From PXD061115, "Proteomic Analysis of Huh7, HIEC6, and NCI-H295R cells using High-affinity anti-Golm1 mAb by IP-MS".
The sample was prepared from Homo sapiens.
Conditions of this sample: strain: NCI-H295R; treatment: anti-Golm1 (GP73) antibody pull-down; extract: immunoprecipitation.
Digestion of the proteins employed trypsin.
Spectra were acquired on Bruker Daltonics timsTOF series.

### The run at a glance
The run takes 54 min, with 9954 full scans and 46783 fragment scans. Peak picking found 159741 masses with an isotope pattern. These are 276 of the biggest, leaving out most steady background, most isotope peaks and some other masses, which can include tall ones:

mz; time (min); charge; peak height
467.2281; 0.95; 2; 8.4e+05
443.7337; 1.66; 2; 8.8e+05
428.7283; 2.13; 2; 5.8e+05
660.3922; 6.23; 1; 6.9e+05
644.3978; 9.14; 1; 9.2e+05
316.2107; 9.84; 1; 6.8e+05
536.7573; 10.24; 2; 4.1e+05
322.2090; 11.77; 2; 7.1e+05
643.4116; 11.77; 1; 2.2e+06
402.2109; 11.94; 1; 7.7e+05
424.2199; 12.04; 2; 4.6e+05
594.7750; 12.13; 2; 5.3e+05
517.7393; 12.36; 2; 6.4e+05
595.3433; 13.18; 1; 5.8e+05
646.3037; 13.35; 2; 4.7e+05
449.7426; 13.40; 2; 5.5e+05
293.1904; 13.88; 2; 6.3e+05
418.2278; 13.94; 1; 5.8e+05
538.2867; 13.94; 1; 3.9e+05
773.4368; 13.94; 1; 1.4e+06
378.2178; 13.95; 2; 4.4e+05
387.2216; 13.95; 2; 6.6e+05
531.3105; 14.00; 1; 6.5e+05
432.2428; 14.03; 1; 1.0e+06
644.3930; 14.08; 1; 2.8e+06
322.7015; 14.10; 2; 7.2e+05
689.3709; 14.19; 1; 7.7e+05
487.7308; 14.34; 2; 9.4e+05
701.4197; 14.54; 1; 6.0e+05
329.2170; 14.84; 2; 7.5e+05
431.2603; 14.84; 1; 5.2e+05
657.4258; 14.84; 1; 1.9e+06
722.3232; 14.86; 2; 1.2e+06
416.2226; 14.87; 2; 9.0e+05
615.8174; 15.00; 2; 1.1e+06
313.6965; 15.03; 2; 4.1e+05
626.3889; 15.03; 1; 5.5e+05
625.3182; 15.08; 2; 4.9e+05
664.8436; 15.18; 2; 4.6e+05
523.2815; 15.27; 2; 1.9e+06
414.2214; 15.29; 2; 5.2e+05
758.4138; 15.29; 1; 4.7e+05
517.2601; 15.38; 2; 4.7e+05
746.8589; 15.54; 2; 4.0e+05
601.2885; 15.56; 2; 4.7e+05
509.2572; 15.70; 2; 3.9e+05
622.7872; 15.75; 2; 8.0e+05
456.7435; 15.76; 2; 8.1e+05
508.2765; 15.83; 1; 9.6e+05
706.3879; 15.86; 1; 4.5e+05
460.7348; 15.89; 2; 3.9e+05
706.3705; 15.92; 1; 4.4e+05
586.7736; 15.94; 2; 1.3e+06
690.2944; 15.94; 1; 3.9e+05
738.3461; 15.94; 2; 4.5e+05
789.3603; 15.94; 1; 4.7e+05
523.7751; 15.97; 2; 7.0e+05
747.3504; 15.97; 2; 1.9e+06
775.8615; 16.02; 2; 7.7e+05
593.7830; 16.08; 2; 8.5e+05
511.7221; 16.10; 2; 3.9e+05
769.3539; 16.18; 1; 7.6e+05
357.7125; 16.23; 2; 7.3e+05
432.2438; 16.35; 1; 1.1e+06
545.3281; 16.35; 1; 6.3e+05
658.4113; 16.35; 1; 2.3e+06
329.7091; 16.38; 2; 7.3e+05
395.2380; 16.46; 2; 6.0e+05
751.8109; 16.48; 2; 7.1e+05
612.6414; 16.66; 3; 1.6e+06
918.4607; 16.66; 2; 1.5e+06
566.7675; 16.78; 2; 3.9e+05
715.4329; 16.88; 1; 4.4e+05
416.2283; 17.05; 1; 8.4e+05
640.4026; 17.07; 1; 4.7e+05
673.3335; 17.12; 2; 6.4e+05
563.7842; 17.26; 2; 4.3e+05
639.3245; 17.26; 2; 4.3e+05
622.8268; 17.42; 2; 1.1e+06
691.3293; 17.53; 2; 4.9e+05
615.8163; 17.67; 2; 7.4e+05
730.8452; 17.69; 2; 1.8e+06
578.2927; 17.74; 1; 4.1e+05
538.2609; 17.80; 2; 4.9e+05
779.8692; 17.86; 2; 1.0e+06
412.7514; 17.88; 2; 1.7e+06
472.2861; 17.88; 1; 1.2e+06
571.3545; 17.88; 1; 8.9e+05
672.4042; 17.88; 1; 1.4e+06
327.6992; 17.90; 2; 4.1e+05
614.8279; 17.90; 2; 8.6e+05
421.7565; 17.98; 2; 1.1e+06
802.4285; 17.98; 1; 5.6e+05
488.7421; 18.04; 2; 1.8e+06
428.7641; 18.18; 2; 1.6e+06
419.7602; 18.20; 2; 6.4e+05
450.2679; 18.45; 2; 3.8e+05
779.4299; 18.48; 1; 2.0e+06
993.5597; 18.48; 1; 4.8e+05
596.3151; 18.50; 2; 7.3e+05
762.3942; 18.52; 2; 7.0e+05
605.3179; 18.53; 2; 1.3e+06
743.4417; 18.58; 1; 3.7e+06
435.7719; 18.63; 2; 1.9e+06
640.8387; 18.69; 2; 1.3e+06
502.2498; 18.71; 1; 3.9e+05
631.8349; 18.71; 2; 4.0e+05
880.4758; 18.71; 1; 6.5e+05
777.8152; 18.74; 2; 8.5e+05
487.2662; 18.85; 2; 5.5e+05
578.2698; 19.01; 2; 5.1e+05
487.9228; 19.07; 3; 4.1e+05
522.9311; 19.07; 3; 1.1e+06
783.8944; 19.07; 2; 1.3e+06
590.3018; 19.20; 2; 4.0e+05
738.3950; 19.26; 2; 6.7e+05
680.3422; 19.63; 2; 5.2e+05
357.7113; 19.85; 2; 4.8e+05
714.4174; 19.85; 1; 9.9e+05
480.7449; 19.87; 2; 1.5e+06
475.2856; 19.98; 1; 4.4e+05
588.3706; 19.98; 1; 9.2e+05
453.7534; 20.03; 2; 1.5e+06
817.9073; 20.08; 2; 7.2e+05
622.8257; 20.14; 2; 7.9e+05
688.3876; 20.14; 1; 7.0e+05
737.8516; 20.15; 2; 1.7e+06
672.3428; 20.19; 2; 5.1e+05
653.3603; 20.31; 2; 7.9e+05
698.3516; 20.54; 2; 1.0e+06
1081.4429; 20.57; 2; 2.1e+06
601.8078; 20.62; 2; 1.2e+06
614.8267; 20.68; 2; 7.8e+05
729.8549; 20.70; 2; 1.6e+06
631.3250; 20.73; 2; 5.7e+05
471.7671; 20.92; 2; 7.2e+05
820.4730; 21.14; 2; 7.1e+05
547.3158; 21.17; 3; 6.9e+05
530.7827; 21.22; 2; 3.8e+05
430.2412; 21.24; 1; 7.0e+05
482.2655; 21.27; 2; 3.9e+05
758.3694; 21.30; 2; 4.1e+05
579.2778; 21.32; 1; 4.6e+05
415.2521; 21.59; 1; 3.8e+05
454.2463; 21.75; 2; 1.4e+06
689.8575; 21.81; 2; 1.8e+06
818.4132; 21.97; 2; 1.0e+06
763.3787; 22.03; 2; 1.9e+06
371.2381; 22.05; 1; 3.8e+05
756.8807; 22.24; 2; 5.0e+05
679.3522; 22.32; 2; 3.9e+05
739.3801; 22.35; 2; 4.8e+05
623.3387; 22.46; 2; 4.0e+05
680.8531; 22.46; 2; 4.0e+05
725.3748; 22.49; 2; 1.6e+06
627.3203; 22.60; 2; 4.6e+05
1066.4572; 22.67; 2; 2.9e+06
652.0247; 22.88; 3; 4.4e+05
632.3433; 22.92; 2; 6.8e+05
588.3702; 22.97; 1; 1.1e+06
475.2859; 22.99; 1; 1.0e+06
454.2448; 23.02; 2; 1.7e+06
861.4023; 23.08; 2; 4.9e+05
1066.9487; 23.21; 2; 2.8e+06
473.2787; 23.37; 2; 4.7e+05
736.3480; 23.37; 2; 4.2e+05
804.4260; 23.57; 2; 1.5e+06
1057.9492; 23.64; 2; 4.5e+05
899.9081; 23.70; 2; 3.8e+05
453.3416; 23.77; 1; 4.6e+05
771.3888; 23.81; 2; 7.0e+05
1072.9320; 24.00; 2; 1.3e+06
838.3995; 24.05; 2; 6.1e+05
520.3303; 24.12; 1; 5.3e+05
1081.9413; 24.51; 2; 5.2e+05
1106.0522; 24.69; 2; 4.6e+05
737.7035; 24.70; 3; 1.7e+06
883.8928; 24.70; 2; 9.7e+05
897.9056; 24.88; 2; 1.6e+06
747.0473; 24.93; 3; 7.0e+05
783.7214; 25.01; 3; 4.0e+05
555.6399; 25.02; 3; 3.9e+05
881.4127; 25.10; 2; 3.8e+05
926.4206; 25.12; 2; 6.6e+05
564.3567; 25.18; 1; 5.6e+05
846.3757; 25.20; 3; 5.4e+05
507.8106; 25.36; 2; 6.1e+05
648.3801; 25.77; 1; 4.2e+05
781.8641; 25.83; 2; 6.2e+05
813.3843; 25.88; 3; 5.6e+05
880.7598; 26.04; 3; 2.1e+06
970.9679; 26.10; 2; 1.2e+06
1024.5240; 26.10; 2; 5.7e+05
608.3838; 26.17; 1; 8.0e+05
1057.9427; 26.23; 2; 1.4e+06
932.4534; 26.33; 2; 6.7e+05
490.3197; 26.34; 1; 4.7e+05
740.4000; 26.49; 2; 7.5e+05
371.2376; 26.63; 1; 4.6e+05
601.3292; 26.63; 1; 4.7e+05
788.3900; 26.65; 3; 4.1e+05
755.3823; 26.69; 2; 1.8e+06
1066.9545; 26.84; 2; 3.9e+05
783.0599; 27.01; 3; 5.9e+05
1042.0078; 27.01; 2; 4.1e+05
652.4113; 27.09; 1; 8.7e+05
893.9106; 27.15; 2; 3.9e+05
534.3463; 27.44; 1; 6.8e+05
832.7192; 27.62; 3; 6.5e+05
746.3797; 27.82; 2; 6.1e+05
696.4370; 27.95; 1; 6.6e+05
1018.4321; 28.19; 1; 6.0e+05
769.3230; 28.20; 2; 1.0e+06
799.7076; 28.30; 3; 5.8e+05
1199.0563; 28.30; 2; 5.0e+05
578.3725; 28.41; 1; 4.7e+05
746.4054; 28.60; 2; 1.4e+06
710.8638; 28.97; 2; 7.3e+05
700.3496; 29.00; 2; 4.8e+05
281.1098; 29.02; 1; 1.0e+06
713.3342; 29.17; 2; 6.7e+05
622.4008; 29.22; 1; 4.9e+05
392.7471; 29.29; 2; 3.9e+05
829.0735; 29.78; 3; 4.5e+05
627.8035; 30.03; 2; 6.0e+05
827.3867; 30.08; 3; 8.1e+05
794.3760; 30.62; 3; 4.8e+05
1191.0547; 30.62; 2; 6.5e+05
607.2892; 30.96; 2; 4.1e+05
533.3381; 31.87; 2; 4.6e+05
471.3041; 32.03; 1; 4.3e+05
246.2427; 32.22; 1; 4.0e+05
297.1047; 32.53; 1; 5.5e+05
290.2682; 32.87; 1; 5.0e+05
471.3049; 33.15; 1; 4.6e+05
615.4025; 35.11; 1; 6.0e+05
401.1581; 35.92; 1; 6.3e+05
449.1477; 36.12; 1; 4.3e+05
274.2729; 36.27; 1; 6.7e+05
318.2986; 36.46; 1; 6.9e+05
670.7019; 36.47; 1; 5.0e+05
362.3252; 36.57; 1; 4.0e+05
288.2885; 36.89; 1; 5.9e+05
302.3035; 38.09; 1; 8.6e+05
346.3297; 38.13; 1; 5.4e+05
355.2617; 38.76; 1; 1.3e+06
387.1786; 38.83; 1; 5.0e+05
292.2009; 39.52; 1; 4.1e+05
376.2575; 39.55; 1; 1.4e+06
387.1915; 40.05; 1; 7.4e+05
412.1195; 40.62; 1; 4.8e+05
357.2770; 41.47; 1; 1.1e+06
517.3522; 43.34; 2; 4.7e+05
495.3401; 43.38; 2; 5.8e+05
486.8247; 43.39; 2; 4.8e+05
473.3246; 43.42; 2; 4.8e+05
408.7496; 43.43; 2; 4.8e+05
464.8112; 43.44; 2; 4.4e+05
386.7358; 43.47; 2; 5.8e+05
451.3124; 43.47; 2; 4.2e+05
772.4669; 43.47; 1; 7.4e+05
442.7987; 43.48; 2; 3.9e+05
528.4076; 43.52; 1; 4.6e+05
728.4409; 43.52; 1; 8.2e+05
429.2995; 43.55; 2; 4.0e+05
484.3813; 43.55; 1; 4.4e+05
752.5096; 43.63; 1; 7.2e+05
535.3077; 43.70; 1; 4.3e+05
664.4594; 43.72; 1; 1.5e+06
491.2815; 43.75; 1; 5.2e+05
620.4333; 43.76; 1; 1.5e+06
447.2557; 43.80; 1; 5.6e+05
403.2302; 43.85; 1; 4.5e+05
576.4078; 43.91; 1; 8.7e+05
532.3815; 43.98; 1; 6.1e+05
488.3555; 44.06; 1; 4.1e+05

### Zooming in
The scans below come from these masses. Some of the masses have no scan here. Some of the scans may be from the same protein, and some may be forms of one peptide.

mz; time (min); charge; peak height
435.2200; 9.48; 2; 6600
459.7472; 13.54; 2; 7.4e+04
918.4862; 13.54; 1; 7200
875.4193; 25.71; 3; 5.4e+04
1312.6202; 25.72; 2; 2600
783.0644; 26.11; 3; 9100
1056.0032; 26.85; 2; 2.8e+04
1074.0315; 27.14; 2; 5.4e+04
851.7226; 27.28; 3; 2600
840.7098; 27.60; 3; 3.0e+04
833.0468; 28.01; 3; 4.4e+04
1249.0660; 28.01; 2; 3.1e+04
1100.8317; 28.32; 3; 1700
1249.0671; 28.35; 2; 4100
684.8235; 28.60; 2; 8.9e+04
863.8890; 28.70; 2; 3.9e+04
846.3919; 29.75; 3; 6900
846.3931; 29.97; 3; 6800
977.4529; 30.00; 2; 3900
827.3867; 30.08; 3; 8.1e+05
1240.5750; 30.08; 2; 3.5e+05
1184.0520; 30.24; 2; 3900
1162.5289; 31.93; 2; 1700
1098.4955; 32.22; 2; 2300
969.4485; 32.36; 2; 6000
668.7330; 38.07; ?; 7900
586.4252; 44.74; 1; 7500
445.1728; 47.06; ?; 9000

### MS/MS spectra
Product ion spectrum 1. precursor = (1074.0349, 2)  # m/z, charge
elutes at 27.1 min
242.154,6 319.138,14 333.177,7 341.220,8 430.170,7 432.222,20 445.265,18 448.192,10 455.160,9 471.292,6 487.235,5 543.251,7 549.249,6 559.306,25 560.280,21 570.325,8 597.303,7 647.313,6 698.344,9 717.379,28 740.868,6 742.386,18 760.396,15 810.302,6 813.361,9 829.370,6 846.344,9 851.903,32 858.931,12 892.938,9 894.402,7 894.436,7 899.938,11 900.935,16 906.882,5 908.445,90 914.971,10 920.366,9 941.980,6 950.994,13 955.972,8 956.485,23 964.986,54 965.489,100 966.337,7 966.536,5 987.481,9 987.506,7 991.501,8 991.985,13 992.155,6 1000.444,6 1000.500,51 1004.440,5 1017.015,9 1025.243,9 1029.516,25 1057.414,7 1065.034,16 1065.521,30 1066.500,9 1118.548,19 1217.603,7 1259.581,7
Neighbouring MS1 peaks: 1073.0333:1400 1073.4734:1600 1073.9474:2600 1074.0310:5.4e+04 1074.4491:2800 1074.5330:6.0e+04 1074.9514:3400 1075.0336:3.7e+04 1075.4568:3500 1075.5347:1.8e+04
Leading candidate: NGFIQSLKDDPSQSANLLAE (very strong)
Source protein: Immunoglobulin G-binding protein A (spa, P38507, Staphylococcus aureus), a common contaminant
Annotation:
- b3, 319.138
- NLL internal, 341.220
- b4, 432.222
- y4, 445.265
- b5-17, 543.251
- y5, 559.306
- b5, 560.280
- b6, 647.313
- y7, 717.379
- b7-18, 742.386
- b7, 760.396
- b16(2+), 851.903
- b17-17(2+), 899.938
- b17(2+), 908.445
- y17(2+), 914.971
- b18-18(2+), 955.972
- b18-17(2+), 956.485
- b18(2+), 964.986
- b18(2+) isotope, 965.489
- b19-18(2+), 991.501
- b19-17(2+), 991.985
- b19(2+), 1000.500
- y19(2+), 1017.015
- y10, 1029.516
- precursor-18(2+), 1065.034
- precursor-17(2+), 1065.521
- b10, 1118.548
- y12, 1259.581

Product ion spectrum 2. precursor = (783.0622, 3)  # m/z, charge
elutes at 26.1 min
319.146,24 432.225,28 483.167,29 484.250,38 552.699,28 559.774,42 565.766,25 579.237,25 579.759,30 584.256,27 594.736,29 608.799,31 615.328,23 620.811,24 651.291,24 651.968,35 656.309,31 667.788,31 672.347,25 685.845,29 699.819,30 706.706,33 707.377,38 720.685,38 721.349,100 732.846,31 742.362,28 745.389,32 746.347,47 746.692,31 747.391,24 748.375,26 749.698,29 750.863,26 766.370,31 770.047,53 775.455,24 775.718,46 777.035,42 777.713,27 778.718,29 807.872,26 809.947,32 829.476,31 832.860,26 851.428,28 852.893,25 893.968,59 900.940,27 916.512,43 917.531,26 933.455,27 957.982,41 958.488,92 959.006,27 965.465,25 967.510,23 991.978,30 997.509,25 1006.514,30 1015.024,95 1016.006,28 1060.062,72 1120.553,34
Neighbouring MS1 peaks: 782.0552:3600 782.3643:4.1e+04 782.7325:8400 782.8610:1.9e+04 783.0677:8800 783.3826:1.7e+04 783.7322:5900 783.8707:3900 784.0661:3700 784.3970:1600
Compared with scan 1, this peptide measures about 200.11 Da heavier. The peaks in common include scan 1's b3 and b4. Moved by the same mass, divided by the ion's charge: scan 1's y17(2+) to 1015.024 (y19(2+) here).
Leading candidate: NGFIQ[+0.9840]SLKDDPSQSANLLAEAK (moderate) or NGFIQSLKDDPSQ[+0.9840]SANLLAEAK (very weak)
Source protein: Immunoglobulin G-binding protein A (spa, P38507, Staphylococcus aureus), a common contaminant
Annotation for the leading candidate:
- b3, 319.146
- b4, 432.225
- b11(2+), 608.799
- y13(2+), 672.347
- y14-17(2+), 721.349
- b14-18(2+), 750.863
- y8, 829.476
- y17(2+), 893.968
- y9, 916.512
- y18(2+), 958.488
- y19-17(2+), 1006.514
- y19(2+), 1015.024

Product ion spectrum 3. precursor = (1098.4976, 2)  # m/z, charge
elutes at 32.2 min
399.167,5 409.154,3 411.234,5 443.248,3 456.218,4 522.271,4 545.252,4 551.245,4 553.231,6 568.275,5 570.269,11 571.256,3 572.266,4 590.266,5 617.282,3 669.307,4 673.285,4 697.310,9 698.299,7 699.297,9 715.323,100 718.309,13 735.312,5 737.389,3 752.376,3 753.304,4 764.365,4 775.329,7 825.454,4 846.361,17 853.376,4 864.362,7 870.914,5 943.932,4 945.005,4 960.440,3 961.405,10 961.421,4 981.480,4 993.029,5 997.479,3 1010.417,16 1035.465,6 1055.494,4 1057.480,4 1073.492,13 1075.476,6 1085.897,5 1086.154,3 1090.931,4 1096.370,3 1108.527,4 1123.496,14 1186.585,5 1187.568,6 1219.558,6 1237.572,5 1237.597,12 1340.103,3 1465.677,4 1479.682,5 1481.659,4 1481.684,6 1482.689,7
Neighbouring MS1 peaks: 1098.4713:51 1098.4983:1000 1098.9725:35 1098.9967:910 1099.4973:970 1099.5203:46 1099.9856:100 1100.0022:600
Leading candidate: EQQNAFYEILNMPNLNEE (strong)
Source protein: Immunoglobulin G-binding protein A (spa, P38507, Staphylococcus aureus), a common contaminant
Annotation:
- b5-18, 553.231
- b5, 571.256
- y6-18, 697.310
- y6-17, 698.299
- y6, 715.323
- b6, 718.309
- y7, 846.361
- b7-17, 864.362
- b8, 1010.417
- y9-18, 1055.494
- y9, 1073.492
- b9, 1123.496
- y10, 1186.585
- b10-17, 1219.558
- b12, 1481.684
- b12 isotope, 1482.689

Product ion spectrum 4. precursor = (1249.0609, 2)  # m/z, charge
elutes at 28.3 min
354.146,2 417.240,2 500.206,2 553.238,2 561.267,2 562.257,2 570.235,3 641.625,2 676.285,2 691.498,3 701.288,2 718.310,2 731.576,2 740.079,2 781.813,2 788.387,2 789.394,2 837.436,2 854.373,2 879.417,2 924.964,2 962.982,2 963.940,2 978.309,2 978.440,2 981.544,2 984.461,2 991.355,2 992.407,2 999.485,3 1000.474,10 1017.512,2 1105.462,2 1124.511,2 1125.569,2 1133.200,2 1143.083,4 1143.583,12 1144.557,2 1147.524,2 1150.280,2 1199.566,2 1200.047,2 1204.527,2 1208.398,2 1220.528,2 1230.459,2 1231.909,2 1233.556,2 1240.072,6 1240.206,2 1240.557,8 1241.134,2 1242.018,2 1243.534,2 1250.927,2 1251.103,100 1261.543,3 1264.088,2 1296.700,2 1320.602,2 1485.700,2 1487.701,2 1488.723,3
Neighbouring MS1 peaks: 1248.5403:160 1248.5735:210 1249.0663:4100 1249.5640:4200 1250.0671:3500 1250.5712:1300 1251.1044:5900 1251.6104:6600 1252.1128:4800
Leading candidate: EQQNAFYEILNM[+15.9949]PN[+0.9840]LNEEQR (very weak) or EQQNAFYEILNM[+15.9949]PNLN[+0.9840]EEQR (very weak) or EQQNAFYEILN[+0.9840]M[+15.9949]PNLNEEQR (very weak)
Source protein: Immunoglobulin G-binding protein A (spa, P38507, Staphylococcus aureus), a common contaminant, if the peptide is right
Annotation for the leading candidate:
- b4, 500.206
- b5-18, 553.238
- y4, 561.267
- b6-17, 701.288
- b6, 718.310
- y6, 788.387
- y15(2+), 963.940
- b8-18, 992.407
- y16(2+), 999.485
- y8, 1000.474
- y9, 1147.524
- precursor-18(2+), 1240.072
- precursor-17(2+), 1240.557
- y10-18, 1243.534
- y10, 1261.543
- y12, 1487.701

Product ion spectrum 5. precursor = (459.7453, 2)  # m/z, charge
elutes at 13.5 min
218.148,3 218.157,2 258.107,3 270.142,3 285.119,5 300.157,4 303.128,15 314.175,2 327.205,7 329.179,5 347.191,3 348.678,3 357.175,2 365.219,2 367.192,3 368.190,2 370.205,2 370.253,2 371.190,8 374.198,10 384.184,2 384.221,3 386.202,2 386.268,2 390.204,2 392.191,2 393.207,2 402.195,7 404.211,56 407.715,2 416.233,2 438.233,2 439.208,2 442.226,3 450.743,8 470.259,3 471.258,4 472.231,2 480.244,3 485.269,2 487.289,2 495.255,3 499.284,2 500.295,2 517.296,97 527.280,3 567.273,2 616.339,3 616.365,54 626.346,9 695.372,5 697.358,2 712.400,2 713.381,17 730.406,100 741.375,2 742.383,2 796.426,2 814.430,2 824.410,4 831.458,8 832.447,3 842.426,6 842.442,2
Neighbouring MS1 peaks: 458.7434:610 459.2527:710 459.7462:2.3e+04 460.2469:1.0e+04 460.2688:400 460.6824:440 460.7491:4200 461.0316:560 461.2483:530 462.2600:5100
Leading candidate: STNVLGEAK (very strong)
Source protein: Immunoglobulin G-binding protein A (spa, P38507, Staphylococcus aureus), a common contaminant
Annotation:
- y2, 218.148
- GEA internal, 258.107
- b3-18, 285.119
- b3, 303.128
- y3-18, 329.179
- y3, 347.191
- LGEA internal, 371.190
- b4-18, 384.184
- NVLG internal, 384.221
- y4-18, 386.202
- b4, 402.195
- y4, 404.211
- y8-17(2+), 407.715
- y8(2+), 416.233
- precursor-18(2+), 450.743
- y5-18, 499.284
- y5, 517.296
- y6, 616.365
- y7-18, 712.400
- y7-17, 713.381
- y7, 730.406
- y8-17, 814.430
- y8, 831.458

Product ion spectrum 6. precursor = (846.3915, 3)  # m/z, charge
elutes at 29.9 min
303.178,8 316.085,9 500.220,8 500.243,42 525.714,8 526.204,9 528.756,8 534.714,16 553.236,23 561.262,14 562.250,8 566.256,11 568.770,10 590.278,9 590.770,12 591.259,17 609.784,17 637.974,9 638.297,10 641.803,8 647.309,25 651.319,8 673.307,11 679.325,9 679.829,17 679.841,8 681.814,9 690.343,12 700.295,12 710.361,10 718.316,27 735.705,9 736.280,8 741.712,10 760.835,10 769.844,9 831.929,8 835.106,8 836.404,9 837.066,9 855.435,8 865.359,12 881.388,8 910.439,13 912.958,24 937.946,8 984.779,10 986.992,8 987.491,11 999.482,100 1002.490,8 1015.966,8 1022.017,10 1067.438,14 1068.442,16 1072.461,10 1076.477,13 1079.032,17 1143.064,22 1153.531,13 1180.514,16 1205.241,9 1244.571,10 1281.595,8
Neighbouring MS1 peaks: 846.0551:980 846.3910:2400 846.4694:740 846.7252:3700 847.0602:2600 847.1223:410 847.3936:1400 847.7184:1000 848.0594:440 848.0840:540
Leading candidate: EQQNAFYE[+57.0215]ILNMPNLNEEQR (weak)
Source protein: Immunoglobulin G-binding protein A (spa, P38507, Staphylococcus aureus), a common contaminant, if the peptide is right
Annotation:
- y2, 303.178
- b4, 500.220
- y8(2+), 500.243
- b5-18, 553.236
- y4, 561.262
- y11(2+), 679.325
- b6-18, 700.295
- b6, 718.316
- b7, 881.388
- y14(2+), 910.439
- y8, 999.482
- b8, 1067.438
- b8 isotope, 1068.442
- b9, 1180.514
- y10, 1244.571

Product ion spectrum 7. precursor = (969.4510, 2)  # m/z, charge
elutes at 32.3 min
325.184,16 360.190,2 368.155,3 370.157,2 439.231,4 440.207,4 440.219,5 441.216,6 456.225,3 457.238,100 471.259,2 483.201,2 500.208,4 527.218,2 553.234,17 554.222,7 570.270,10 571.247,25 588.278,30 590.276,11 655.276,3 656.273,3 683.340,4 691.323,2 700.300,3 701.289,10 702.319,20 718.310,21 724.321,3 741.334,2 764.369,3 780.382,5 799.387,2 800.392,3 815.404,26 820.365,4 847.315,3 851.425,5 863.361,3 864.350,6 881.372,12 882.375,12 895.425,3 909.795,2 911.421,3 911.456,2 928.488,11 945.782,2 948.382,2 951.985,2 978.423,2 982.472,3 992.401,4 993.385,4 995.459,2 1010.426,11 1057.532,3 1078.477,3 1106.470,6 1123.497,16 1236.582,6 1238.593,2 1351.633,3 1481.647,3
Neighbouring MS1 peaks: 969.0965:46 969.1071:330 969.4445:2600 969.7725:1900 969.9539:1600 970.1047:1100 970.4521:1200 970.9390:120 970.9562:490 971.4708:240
Relative to scan 3, the neutral mass is about 258.09 Da lighter. Recurring here: that scan's b5, b6, b8 and b9. Moved by the same mass: that scan's y6 to 457.238 (y4 here), y7 to 588.278 (y5 here), y9 to 815.404 (y7 here), y10 to 928.488 (y8 here).
Leading candidate: EQQNAFYEILNMPNLN (very strong)
Source protein: Immunoglobulin G-binding protein A (spa, P38507, Staphylococcus aureus), a common contaminant
Annotation:
- PNL internal, 325.184
- y3, 360.190
- b3-18, 368.155
- y4-18, 439.231
- y4-17, 440.219
- LNMP internal, 456.225
- y4, 457.238
- b4, 500.208
- b5-18, 553.234
- b5-17, 554.222
- b5, 571.247
- y5, 588.278
- b6-18, 700.300
- b6-17, 701.289
- y6, 702.319
- b6, 718.310
- y7, 815.404
- b7-18, 863.361
- b7-17, 864.350
- b7, 881.372
- b7 isotope, 882.375
- y8-17, 911.456
- y8, 928.488
- b8-18, 992.401
- b8-17, 993.385
- b8, 1010.426
- y9, 1057.532
- b9-17, 1106.470
- b9, 1123.497
- b10, 1236.582
- b12, 1481.647

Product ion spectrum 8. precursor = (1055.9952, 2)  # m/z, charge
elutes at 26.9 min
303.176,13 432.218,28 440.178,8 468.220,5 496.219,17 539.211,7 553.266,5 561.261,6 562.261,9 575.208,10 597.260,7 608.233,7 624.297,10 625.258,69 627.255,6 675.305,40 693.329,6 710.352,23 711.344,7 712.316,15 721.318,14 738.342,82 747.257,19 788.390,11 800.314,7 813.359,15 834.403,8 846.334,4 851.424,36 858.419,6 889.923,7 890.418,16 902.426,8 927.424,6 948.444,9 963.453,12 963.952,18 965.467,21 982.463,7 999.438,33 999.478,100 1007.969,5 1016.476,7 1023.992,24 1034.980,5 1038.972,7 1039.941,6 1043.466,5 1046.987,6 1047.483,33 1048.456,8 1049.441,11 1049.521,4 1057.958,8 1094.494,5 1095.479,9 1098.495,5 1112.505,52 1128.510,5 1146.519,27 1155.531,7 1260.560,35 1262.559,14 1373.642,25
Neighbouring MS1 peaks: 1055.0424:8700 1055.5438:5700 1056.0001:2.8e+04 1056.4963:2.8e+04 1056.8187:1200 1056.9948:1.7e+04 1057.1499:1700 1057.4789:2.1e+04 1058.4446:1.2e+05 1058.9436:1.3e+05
Leading candidate: NAFYEILNM[+15.9949]PNLNEEQR (very strong)
Source protein: Immunoglobulin G-binding protein A (spa, P38507, Staphylococcus aureus), a common contaminant
Annotation:
- y2, 303.176
- y3, 432.218
- FYE internal, 440.178
- a4, 468.220
- b4, 496.219
- FYEI internal, 553.266
- y4, 561.261
- a5, 597.260
- b5-17, 608.233
- b5, 625.258
- y5, 675.305
- a6, 710.352
- b6-17, 721.318
- b6, 738.342
- y6, 788.390
- b7-17, 834.403
- b7, 851.424
- y14(2+), 889.923
- y7, 902.426
- b8-17, 948.444
- y15(2+), 963.453
- y15(2+) isotope, 963.952
- b8, 965.467
- y8-17, 982.463
- y8, 999.478
- precursor-64(2+), 1023.992
- precursor-18(2+), 1046.987
- precursor-17(2+), 1047.483
- b9-18, 1094.494
- b9-17, 1095.479
- b9, 1112.505
- y9-18, 1128.510
- y9, 1146.519
- y10, 1260.560
- y11, 1373.642

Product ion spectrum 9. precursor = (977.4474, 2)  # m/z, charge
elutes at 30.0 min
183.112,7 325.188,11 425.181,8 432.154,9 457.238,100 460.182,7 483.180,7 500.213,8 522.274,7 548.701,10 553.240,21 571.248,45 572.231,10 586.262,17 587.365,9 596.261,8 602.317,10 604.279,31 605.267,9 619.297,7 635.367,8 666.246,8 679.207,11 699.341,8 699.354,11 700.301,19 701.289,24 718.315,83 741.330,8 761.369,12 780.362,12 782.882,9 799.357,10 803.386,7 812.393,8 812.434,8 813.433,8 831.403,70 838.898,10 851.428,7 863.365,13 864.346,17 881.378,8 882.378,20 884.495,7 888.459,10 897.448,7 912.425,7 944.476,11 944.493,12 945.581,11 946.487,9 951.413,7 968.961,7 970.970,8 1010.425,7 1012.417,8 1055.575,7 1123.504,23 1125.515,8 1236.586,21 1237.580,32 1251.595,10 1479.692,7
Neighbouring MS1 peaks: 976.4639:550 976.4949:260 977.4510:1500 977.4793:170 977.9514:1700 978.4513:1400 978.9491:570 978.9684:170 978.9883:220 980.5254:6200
Compared with scan 7, the neutral mass is about 15.99 Da heavier. Shared peaks include scan 7's b4, b5, b6, b7, b8, b9, b10 and y4. Shifted by that mass: that scan's y5 to 604.279, y7 to 831.403, y8 to 944.493.
Leading candidate: EQQNAFYEILNM[+15.9949]PNLN (very strong)
Source protein: Immunoglobulin G-binding protein A (spa, P38507, Staphylococcus aureus), a common contaminant
Annotation:
- PNL internal, 325.188
- y4, 457.238
- b4-17, 483.180
- b4, 500.213
- b5-18, 553.240
- b5, 571.248
- y5, 604.279
- b6-18, 700.301
- b6-17, 701.289
- b6, 718.315
- y7, 831.403
- b7-18, 863.365
- b7-17, 864.346
- b7, 881.378
- y8, 944.493
- b8, 1010.425
- b9, 1123.504
- b10, 1236.586
- b10 isotope, 1237.580

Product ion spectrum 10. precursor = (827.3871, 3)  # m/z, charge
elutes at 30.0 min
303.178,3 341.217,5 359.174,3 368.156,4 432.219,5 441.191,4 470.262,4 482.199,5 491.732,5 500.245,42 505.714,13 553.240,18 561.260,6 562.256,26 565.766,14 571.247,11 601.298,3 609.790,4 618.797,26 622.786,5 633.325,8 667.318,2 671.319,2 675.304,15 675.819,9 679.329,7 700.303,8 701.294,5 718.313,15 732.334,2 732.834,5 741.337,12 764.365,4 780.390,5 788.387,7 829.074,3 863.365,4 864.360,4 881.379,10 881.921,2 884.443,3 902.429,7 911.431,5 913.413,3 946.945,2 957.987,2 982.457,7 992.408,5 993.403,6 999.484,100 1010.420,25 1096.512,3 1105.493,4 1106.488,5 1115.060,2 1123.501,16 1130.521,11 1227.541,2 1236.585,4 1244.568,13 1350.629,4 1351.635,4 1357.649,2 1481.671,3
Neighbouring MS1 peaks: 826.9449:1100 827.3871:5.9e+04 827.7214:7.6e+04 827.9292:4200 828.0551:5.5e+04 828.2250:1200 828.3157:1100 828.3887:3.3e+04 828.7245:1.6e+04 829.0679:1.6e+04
Against scan 3, the neutral mass is about 284.16 Da heavier. The peaks in common include that scan's b5, b6, b8, b9 and b12. Shifted by that mass: that scan's y6 to 999.484 (y8 here), y7 to 1130.521 (y9 here), y9 to 1357.649 (y11 here).
Leading candidate: EQQNAFYEILNMPNLNEEQR (very strong)
Source protein: Immunoglobulin G-binding protein A (spa, P38507, Staphylococcus aureus), a common contaminant
Annotation:
- y2, 303.178
- ILN internal, 341.217
- LNM internal, 359.174
- b3-18, 368.156
- y3, 432.219
- EILN internal, 470.262
- b4-18, 482.199
- y8-17(2+), 491.732
- y8(2+), 500.245
- b5-18, 553.240
- y4, 561.260
- y9(2+), 565.766
- b5, 571.247
- y10(2+), 622.786
- y5, 675.304
- y11(2+), 679.329
- b6-18, 700.303
- b6-17, 701.294
- b6, 718.313
- y6, 788.387
- b7-18, 863.365
- b7-18 isotope, 864.360
- b7, 881.379
- y14(2+), 881.921
- y7, 902.429
- y15-17(2+), 946.945
- y8-17, 982.457
- b8-18, 992.408
- b8-18 isotope, 993.403
- y8, 999.484
- b8, 1010.420
- b9-18, 1105.493
- b9-18 isotope, 1106.488
- b9, 1123.501
- y9, 1130.521
- y10-17, 1227.541
- b10, 1236.585
- y10, 1244.568
- b11, 1350.629
- b11 isotope, 1351.635
- y11, 1357.649
- b12, 1481.671

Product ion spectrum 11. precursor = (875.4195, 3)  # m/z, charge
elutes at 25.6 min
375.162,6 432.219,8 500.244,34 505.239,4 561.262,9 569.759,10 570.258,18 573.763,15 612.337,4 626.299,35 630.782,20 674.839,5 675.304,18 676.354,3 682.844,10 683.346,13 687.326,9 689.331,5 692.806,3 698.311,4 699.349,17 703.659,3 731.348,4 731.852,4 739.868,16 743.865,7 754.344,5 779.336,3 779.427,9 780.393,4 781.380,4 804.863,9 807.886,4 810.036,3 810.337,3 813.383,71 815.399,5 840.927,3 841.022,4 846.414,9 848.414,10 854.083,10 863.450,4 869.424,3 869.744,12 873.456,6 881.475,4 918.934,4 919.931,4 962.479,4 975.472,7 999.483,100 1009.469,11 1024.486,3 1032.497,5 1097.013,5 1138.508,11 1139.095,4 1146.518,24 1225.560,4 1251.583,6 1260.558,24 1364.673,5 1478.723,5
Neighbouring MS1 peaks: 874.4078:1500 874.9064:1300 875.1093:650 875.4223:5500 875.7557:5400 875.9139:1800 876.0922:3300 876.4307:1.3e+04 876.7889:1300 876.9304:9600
Against scan 8, this peptide measures about 513.26 Da heavier. The peaks in common include that scan's y3, y4, y5, y8, y9 and y10. Shifted by that mass: that scan's b4 to 1009.469 (b8 here), b5 to 1138.508 (b9 here), b7 to 1364.673 (b11 here), b8 to 1478.723 (b12 here).
Leading candidate: KEQQNAFYEILNM[+15.9949]PNLNEEQR (very strong)
Source protein: Immunoglobulin G-binding protein A (spa, P38507, Staphylococcus aureus), a common contaminant
Annotation:
- y3, 432.219
- y8(2+), 500.244
- b8(2+), 505.239
- y4, 561.262
- b9(2+), 569.759
- y9(2+), 573.763
- b10(2+), 626.299
- y10(2+), 630.782
- y5, 675.304
- b11(2+), 682.844
- b11(2+) isotope, 683.346
- y11(2+), 687.326
- b12-17(2+), 731.348
- b12-17(2+) isotope, 731.852
- b12(2+), 739.868
- y12(2+), 743.865
- b13-17(2+), 804.863
- b13(2+), 813.383
- b7, 846.414
- precursor-64(3+), 854.083
- precursor-17(3+), 869.744
- b15(2+), 918.934
- b16(2+), 975.472
- y8, 999.483
- b8, 1009.469
- b17(2+), 1032.497
- b18(2+), 1097.013
- b9, 1138.508
- y9, 1146.518
- b20(2+), 1225.560
- y10, 1260.558
- b11, 1364.673
- b12, 1478.723

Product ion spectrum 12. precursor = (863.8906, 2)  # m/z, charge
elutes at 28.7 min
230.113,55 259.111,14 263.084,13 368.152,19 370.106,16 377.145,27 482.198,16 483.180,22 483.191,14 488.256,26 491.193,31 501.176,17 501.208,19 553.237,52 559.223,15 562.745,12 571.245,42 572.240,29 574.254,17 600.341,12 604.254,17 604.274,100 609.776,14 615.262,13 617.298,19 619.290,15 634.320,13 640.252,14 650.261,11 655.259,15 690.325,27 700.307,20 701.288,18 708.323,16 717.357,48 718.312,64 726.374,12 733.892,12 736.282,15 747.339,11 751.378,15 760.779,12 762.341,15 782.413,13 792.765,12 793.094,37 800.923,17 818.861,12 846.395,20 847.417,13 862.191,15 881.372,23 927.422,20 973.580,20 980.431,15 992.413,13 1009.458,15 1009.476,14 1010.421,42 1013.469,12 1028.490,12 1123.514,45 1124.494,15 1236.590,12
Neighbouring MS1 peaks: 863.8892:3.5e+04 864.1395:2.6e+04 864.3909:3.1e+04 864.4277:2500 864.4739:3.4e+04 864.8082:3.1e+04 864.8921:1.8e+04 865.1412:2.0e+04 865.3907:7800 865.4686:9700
Compared with scan 9, the neutral mass is about 227.11 Da lighter. The peaks in common include that scan's b5, b6, b7, b8, b9 and b10.
Leading candidate: EQQNAFYEILNM[+15.9949]PN (very strong)
Source protein: Immunoglobulin G-binding protein A (spa, P38507, Staphylococcus aureus), a common contaminant
Annotation:
- y2, 230.113
- b3-18, 368.152
- y3, 377.145
- b4-18, 482.198
- b4-17, 483.180
- y4, 491.193
- b5-18, 553.237
- b5, 571.245
- y5, 604.274
- b6-18, 700.307
- b6-17, 701.288
- y6, 717.357
- b6, 718.312
- y7, 846.395
- b7, 881.372
- b8-18, 992.413
- y8, 1009.458
- b8, 1010.421
- b9, 1123.514
- b10, 1236.590

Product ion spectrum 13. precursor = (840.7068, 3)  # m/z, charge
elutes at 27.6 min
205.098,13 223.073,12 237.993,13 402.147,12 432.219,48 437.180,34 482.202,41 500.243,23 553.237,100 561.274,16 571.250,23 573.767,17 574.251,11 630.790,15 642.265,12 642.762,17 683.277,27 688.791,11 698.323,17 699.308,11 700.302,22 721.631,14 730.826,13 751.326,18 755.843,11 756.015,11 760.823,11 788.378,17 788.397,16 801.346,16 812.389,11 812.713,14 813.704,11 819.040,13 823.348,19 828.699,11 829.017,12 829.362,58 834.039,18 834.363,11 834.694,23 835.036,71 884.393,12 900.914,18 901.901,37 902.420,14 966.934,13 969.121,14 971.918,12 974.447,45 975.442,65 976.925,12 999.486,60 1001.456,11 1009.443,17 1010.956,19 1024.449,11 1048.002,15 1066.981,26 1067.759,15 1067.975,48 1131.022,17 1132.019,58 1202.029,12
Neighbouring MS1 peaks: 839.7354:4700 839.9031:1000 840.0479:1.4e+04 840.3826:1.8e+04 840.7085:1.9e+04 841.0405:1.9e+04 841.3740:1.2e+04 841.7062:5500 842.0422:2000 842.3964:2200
Leading candidate: none found

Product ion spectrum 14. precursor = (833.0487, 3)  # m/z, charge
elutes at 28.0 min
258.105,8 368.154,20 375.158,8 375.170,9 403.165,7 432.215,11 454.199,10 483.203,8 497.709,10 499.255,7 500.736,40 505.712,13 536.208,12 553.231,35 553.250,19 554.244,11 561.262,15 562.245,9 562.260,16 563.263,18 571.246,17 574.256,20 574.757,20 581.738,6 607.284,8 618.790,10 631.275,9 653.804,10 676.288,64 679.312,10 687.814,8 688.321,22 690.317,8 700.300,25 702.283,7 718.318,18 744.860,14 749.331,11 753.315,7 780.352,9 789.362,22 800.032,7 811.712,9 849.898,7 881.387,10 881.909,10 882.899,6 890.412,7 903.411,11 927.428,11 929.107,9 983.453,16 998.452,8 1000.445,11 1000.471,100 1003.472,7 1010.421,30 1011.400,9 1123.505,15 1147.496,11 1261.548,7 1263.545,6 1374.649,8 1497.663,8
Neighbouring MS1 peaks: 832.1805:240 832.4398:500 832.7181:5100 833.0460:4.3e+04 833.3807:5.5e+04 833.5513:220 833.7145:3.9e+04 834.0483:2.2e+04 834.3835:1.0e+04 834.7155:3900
Against scan 10, the neutral mass is about 16.98 Da heavier. Recurring here: scan 10's b5, b6, b7, b8, b9, y3 and y4. Moved by the same mass, divided by the ion's charge: that scan's y9 to 1147.496, y9(2+) to 574.256, y10 to 1261.548, y10(2+) to 631.275, y11 to 1374.649.
Leading candidate: EQQNAFYEILNM[+15.9949]PNLN[+0.9840]EEQR (strong)
Source protein: Immunoglobulin G-binding protein A (spa, P38507, Staphylococcus aureus), a common contaminant
Annotation:
- b2, 258.105
- b3-18, 368.154
- LNM[+15.9949] internal, 375.170
- y3, 432.215
- y8(2+), 500.736
- b5-18, 553.231
- y4, 561.262
- b5, 571.246
- y9(2+), 574.256
- y9(2+) isotope, 574.757
- y10(2+), 631.275
- y5, 676.288
- y11-17(2+), 679.312
- y11(2+), 687.814
- a6, 690.317
- b6-18, 700.300
- b6, 718.318
- y6, 789.362
- precursor-64(3+), 811.712
- b7, 881.387
- y14-17(2+), 881.909
- y14(2+), 890.412
- y7, 903.411
- y8-17, 983.453
- y8, 1000.471
- b8, 1010.421
- b9, 1123.505
- y9, 1147.496
- y10, 1261.548
- y11, 1374.649
- b12, 1497.663

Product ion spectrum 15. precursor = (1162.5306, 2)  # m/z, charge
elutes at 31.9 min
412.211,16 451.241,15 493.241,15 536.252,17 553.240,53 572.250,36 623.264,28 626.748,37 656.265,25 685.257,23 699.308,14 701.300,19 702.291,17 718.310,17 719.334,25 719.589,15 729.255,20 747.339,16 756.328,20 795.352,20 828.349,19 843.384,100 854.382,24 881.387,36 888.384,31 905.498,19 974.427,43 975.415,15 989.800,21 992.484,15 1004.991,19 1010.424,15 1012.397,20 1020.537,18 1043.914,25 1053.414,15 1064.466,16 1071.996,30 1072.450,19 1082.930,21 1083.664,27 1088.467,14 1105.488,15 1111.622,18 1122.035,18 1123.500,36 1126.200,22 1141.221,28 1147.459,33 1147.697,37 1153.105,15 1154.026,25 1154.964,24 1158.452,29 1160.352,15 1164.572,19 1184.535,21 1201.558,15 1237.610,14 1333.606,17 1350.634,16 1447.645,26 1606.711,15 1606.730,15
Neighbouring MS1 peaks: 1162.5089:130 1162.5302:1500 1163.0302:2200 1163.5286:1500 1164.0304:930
Relative to scan 3, the neutral mass is about 128.07 Da heavier. The peaks in common include scan 3's b6, b8 and b9. Moved by the same mass: that scan's y6 to 843.384 (y7 here), y7 to 974.427 (y8 here), y9 to 1201.558 (y10 here).
Leading candidate: EQQNAFYEILNMPNLNEEQ (strong)
Source protein: Immunoglobulin G-binding protein A (spa, P38507, Staphylococcus aureus), a common contaminant
Annotation:
- b5-18, 553.240
- b6-17, 701.300
- b6, 718.310
- y7, 843.384
- b7, 881.387
- y8, 974.427
- b8, 1010.424
- y9, 1088.467
- b9-18, 1105.488
- b9, 1123.500
- precursor-17(2+), 1154.026
- y10-17, 1184.535
- y10, 1201.558
- b11-17, 1333.606
- b11, 1350.634
- y13, 1606.730

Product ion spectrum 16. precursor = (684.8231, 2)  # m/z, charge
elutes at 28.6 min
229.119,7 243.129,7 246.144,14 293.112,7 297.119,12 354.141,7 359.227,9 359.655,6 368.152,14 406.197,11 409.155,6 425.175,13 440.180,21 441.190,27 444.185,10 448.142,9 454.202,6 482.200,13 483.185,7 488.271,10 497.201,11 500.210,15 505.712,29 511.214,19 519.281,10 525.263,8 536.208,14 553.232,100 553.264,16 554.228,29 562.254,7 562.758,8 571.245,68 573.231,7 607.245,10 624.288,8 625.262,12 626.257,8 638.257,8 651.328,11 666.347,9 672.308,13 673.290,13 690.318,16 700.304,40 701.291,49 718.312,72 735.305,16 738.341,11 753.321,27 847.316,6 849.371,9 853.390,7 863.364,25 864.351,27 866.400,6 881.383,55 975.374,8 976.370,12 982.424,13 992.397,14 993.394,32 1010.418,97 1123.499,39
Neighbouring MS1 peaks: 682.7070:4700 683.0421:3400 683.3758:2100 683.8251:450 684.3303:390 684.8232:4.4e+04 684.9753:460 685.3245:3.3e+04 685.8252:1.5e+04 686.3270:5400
Compared with scan 7, the neutral mass is about 569.26 Da lighter. Recurring here: that scan's b4, b5, b6, b7, b8 and b9. Shifted by that mass: scan 7's y7 to 246.144 (y2 here), y8 to 359.227 (y3 here), y9 to 488.271 (y4 here).
Leading candidate: EQQNAFYEILN (strong)
Source protein: Immunoglobulin G-binding protein A (spa, P38507, Staphylococcus aureus), a common contaminant
Annotation:
- y2-17, 229.119
- y2, 246.144
- YE internal, 293.112
- y3, 359.227
- b3-18, 368.152
- YEI internal, 406.197
- FYE internal, 440.180
- b4-18, 482.200
- b4-17, 483.185
- y4, 488.271
- b4, 500.210
- AFYE internal, 511.214
- YEIL internal, 519.281
- b5-18, 553.232
- FYEI internal, 553.264
- b5, 571.245
- y5, 651.328
- a6, 690.318
- b6-18, 700.304
- b6-17, 701.291
- b6, 718.312
- b7-18, 863.364
- b7-17, 864.351
- b7, 881.383
- a8, 982.424
- b8-18, 992.397
- b8-17, 993.394
- b8, 1010.418
- b9, 1123.499

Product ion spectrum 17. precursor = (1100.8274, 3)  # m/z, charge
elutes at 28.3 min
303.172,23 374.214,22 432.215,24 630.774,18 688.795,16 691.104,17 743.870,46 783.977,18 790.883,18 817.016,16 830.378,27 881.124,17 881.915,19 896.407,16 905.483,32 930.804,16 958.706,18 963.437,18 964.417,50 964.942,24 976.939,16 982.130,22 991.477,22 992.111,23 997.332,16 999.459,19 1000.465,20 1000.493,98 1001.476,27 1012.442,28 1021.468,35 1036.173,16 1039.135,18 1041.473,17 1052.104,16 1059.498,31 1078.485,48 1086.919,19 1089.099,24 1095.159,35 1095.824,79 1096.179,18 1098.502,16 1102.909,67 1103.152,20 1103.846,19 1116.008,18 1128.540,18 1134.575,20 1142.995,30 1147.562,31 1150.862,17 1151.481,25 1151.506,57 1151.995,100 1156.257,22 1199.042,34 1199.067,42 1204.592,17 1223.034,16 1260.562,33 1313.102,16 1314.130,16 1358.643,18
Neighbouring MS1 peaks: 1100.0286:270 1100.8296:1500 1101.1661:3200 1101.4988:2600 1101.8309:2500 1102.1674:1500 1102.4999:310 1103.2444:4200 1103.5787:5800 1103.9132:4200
Leading candidate: no confident match

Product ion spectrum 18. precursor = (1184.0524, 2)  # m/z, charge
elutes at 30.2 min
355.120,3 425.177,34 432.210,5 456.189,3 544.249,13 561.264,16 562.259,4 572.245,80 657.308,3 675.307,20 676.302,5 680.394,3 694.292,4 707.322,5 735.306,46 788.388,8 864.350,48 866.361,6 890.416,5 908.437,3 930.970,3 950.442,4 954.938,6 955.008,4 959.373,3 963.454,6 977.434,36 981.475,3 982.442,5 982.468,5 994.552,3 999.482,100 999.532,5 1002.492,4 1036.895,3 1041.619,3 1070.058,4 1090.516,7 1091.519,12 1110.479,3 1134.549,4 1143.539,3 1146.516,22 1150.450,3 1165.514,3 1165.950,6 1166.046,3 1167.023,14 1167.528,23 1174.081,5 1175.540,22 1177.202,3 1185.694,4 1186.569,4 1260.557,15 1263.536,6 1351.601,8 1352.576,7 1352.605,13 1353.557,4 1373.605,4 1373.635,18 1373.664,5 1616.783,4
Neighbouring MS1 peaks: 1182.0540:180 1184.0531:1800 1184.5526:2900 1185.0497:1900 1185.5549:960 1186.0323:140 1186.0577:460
Compared with scan 8, the neutral mass is about 256.11 Da heavier. The peaks in common include scan 8's y4, y5, y6, y8, y9, y10, y11 and y15(2+).
Leading candidate: QQNAFYEILNM[+15.9949]PNLNEEQR (strong)
Source protein: Immunoglobulin G-binding protein A (spa, P38507, Staphylococcus aureus), a common contaminant
Annotation:
- b4-17, 425.177
- y4, 561.264
- b5-17, 572.245
- y5, 675.307
- b6-17, 735.306
- y6, 788.388
- b7-17, 864.350
- y15-17(2+), 954.938
- y15(2+), 963.454
- b8-17, 977.434
- y8-18, 981.475
- y8, 999.482
- b9-17, 1090.516
- y9, 1146.516
- precursor-17(2+), 1175.540
- y10, 1260.557
- b11-17, 1351.601
- b11-17 isotope, 1352.605
- y11, 1373.635

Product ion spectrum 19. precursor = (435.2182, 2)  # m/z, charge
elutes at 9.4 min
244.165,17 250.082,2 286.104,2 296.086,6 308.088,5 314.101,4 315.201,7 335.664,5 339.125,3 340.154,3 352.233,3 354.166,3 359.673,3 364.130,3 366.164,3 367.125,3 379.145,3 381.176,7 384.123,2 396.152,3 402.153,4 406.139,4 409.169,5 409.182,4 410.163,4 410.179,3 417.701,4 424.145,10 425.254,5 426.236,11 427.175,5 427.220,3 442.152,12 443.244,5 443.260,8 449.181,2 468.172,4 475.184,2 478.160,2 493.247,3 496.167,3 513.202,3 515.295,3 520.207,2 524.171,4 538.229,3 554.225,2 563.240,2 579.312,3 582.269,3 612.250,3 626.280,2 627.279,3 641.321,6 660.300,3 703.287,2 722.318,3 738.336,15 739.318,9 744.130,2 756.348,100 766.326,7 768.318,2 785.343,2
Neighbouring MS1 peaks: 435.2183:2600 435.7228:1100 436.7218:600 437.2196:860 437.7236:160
Leading candidate: LN[-17.0265]ESQAPK (weak)
Source protein: Immunoglobulin G-binding protein A (spa, P38507, Staphylococcus aureus), a common contaminant, if the peptide is right
Annotation:
- y2, 244.165
- y3, 315.201
- b3, 340.154
- b4-18, 409.169
- y4-17, 426.236
- b4, 427.175
- N[-17.0265]ESQ internal, 442.152
- y4, 443.260
- b6, 626.280
- y6-18, 641.321
- y7-18, 738.336
- y7-17, 739.318
- y7, 756.348

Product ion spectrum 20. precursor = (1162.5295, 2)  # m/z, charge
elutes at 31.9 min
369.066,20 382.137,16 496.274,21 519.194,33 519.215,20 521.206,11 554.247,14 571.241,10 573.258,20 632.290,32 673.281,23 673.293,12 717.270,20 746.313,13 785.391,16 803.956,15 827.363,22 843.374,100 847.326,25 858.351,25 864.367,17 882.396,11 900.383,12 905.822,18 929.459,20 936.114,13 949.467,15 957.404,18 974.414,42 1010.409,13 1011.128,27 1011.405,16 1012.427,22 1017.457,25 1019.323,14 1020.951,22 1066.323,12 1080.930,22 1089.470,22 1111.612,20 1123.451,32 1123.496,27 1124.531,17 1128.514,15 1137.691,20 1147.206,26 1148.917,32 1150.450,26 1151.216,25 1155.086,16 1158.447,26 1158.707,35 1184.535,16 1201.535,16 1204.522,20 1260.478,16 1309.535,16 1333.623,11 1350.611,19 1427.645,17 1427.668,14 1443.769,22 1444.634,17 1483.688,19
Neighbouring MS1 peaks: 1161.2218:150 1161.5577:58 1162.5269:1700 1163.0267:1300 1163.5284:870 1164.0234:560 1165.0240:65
Same precursor as scan 15 and at about the same time. The peaks in common include that scan's b8, b9, b11, y7, y8 and y10.
Leading candidate: EQQNAFYEILNMPNLNEEQ (strong)
Source protein: Immunoglobulin G-binding protein A (spa, P38507, Staphylococcus aureus), a common contaminant
Annotation:
- y4, 519.194
- b5, 571.241
- y7, 843.374
- y8, 974.414
- b8, 1010.409
- b9, 1123.496
- y10, 1201.535
- b11, 1350.611

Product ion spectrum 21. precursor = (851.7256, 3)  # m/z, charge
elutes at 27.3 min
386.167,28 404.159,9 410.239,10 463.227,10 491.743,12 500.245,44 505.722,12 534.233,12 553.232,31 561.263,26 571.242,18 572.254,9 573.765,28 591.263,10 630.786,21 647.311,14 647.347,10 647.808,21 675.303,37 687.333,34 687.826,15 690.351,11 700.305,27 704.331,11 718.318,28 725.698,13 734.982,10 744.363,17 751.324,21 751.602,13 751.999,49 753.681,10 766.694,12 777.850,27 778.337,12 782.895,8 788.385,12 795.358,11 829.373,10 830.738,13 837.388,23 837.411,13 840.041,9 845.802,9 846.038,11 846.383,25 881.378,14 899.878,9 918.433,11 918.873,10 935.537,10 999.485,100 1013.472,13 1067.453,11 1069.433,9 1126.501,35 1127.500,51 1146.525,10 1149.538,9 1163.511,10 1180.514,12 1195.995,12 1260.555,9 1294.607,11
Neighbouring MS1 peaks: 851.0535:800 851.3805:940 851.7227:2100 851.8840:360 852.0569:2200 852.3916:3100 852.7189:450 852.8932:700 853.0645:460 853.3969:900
Compared with scan 14, the neutral mass is about 56.03 Da heavier. Recurring here: scan 14's b5, b6, b7 and y4. Shifted by that mass, divided by the ion's charge: scan 14's y14(2+) to 918.433.
Leading candidate: EQQNAFYE[+57.0215]ILNM[+15.9949]PNLNEEQR (strong)
Source protein: Immunoglobulin G-binding protein A (spa, P38507, Staphylococcus aureus), a common contaminant
Annotation:
- b3, 386.167
- y8-17(2+), 491.743
- y8(2+), 500.245
- b5-18, 553.232
- y4, 561.263
- b5, 571.242
- y9(2+), 573.765
- y10(2+), 630.786
- y5, 675.303
- y11(2+), 687.333
- b6-18, 700.305
- b6, 718.318
- y6, 788.385
- precursor-17(3+), 846.038
- b7, 881.378
- y14(2+), 918.433
- y8, 999.485
- b8, 1067.453
- y9, 1146.525
- b9-17, 1163.511
- b9, 1180.514
- y10, 1260.555

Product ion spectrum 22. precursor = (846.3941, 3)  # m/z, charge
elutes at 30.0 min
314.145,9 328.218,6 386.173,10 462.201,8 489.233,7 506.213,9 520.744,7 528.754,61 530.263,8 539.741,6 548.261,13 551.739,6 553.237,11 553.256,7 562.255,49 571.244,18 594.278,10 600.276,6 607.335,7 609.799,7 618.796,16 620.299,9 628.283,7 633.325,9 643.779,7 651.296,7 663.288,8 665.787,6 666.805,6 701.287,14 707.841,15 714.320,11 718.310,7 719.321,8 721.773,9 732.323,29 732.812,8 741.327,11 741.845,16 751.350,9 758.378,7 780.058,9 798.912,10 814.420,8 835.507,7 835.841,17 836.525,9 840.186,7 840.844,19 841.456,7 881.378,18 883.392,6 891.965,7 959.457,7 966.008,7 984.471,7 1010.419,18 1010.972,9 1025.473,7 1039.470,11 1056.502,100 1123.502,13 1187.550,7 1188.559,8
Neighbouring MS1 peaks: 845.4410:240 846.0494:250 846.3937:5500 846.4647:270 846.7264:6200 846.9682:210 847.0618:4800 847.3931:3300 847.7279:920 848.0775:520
Compared with scan 10, the neutral mass is about 57.02 Da heavier. Shared peaks include that scan's b5, b6, b7, b8 and b9. Shifted by that mass, divided by the ion's charge: scan 10's y3 to 489.233, y5 to 732.323, y7 to 959.457, y8 to 1056.502, y8(2+) to 528.754.
Leading candidate: EQQNAFYEILNMPNLNEE[+57.0215]QR (weak) or EQQNAFYEILNMPNLNE[+57.0215]EQR (very weak)
Source protein: Immunoglobulin G-binding protein A (spa, P38507, Staphylococcus aureus), a common contaminant, if the peptide is right
Annotation for the leading candidate:
- QNA internal, 314.145
- b3, 386.173
- y3, 489.233
- y8(2+), 528.754
- b5-18, 553.237
- b5, 571.244
- y9(2+), 594.278
- y4-18, 600.276
- y10(2+), 651.296
- b6-17, 701.287
- y11(2+), 707.841
- y5-18, 714.320
- b6, 718.310
- y5, 732.323
- b7, 881.378
- y7, 959.457
- b8, 1010.419
- y16-17(2+), 1010.972
- y8-17, 1039.470
- y8, 1056.502
- b9, 1123.502
- y9, 1187.550
- y9 isotope, 1188.559

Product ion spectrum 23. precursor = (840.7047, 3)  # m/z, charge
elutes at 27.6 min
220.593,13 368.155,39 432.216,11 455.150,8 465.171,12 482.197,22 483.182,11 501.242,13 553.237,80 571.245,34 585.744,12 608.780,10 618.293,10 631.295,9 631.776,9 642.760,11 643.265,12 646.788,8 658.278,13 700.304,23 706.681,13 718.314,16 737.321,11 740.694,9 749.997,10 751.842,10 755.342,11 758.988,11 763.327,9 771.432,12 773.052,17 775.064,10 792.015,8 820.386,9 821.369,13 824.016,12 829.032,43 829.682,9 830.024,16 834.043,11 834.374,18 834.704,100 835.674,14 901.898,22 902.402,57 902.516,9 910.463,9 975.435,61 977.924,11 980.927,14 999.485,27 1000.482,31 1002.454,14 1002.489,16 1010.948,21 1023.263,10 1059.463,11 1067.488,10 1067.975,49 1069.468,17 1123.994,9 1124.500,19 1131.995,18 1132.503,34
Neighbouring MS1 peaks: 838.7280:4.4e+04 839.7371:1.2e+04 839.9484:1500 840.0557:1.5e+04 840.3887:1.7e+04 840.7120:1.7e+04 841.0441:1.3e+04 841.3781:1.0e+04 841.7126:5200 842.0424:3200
Leading candidate: EQQNAFYEILNM[+15.9949]PNLNEEQR with an aluminium ion in place of three protons (+23.958 Da); the site is not settled (weak)
Source protein: Immunoglobulin G-binding protein A (spa, P38507, Staphylococcus aureus), a common contaminant, if the peptide is right
Annotation:
- b3-18, 368.155
- y3, 432.216
- b4-18, 482.197
- b4-17, 483.182
- b5-18, 553.237
- b5, 571.245
- y9(2+), 585.744
- y10(2+), 642.760
- y10(2+) isotope, 643.265
- b6-18, 700.304
- b6, 718.314
- precursor-18(3+), 834.704
- y14(2+), 901.898
- y15(2+), 975.435
- y16-17(2+), 1002.454
- y16(2+), 1010.948
- y17-17(2+), 1059.463
- y17(2+), 1067.975
- y18(2+), 1131.995
- y18(2+) isotope, 1132.503

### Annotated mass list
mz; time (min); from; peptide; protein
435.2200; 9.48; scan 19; LN[-17.0265]ESQAPK (only a guess); spa of Staphylococcus aureus, a contaminant, if the peptide is right
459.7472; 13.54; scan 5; STNVLGEAK; spa of Staphylococcus aureus, a contaminant
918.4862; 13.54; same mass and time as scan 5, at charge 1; STNVLGEAK; spa of Staphylococcus aureus, a contaminant
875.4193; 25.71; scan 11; KEQQNAFYEILNM[+15.9949]PNLNEEQR; spa of Staphylococcus aureus, a contaminant
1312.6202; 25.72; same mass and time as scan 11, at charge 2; KEQQNAFYEILNM[+15.9949]PNLNEEQR; spa of Staphylococcus aureus, a contaminant
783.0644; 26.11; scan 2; NGFIQ[+0.9840]SLKDDPSQSANLLAEAK (site uncertain); spa of Staphylococcus aureus, a contaminant
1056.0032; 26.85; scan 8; NAFYEILNM[+15.9949]PNLNEEQR; spa of Staphylococcus aureus, a contaminant
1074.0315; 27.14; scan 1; NGFIQSLKDDPSQSANLLAE; spa of Staphylococcus aureus, a contaminant
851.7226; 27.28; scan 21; EQQNAFYE[+57.0215]ILNM[+15.9949]PNLNEEQR; spa of Staphylococcus aureus, a contaminant
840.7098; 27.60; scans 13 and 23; EQQNAFYEILNM[+15.9949]PNLNEEQR plus an aluminium ion in place of three protons (+23.958 Da), site not determined (only a guess); spa of Staphylococcus aureus, a contaminant, if the peptide is right
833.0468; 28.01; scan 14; EQQNAFYEILNM[+15.9949]PNLN[+0.9840]EEQR; spa of Staphylococcus aureus, a contaminant
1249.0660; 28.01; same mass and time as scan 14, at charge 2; EQQNAFYEILNM[+15.9949]PNLN[+0.9840]EEQR; spa of Staphylococcus aureus, a contaminant
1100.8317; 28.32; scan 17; unlabelled; -
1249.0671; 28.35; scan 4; EQQNAFYEILNM[+15.9949]PN[+0.9840]LNEEQR (only a guess); spa of Staphylococcus aureus, a contaminant, if the peptide is right
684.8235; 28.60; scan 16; EQQNAFYEILN; spa of Staphylococcus aureus, a contaminant
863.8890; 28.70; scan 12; EQQNAFYEILNM[+15.9949]PN; spa of Staphylococcus aureus, a contaminant
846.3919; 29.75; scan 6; EQQNAFYE[+57.0215]ILNMPNLNEEQR (only a guess); spa of Staphylococcus aureus, a contaminant, if the peptide is right
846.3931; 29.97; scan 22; EQQNAFYEILNMPNLNEE[+57.0215]QR (uncertain); spa of Staphylococcus aureus, a contaminant, if the peptide is right
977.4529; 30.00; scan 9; EQQNAFYEILNM[+15.9949]PNLN; spa of Staphylococcus aureus, a contaminant
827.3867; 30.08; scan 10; EQQNAFYEILNMPNLNEEQR; spa of Staphylococcus aureus, a contaminant
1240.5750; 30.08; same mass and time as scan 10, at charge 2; EQQNAFYEILNMPNLNEEQR; spa of Staphylococcus aureus, a contaminant
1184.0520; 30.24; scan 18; QQNAFYEILNM[+15.9949]PNLNEEQR; spa of Staphylococcus aureus, a contaminant
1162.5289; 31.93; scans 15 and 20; EQQNAFYEILNMPNLNEEQ; spa of Staphylococcus aureus, a contaminant
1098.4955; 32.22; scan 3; EQQNAFYEILNMPNLNEE; spa of Staphylococcus aureus, a contaminant
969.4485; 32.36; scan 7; EQQNAFYEILNMPNLN; spa of Staphylococcus aureus, a contaminant
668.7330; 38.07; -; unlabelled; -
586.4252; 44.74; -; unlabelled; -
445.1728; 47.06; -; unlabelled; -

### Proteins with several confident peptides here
- Scans 1, 2, 3, 5, 7, 8, 9, 10, 11, 12, 14, 15, 16, 18, 20 and 21: 12 peptides of Immunoglobulin G-binding protein A (spa, P38507, Staphylococcus aureus), a common contaminant. These scans cover residues 136-144 and 160-202 of its 508 residues. Scans 4, 6, 19, 22 and 23 may belong here too.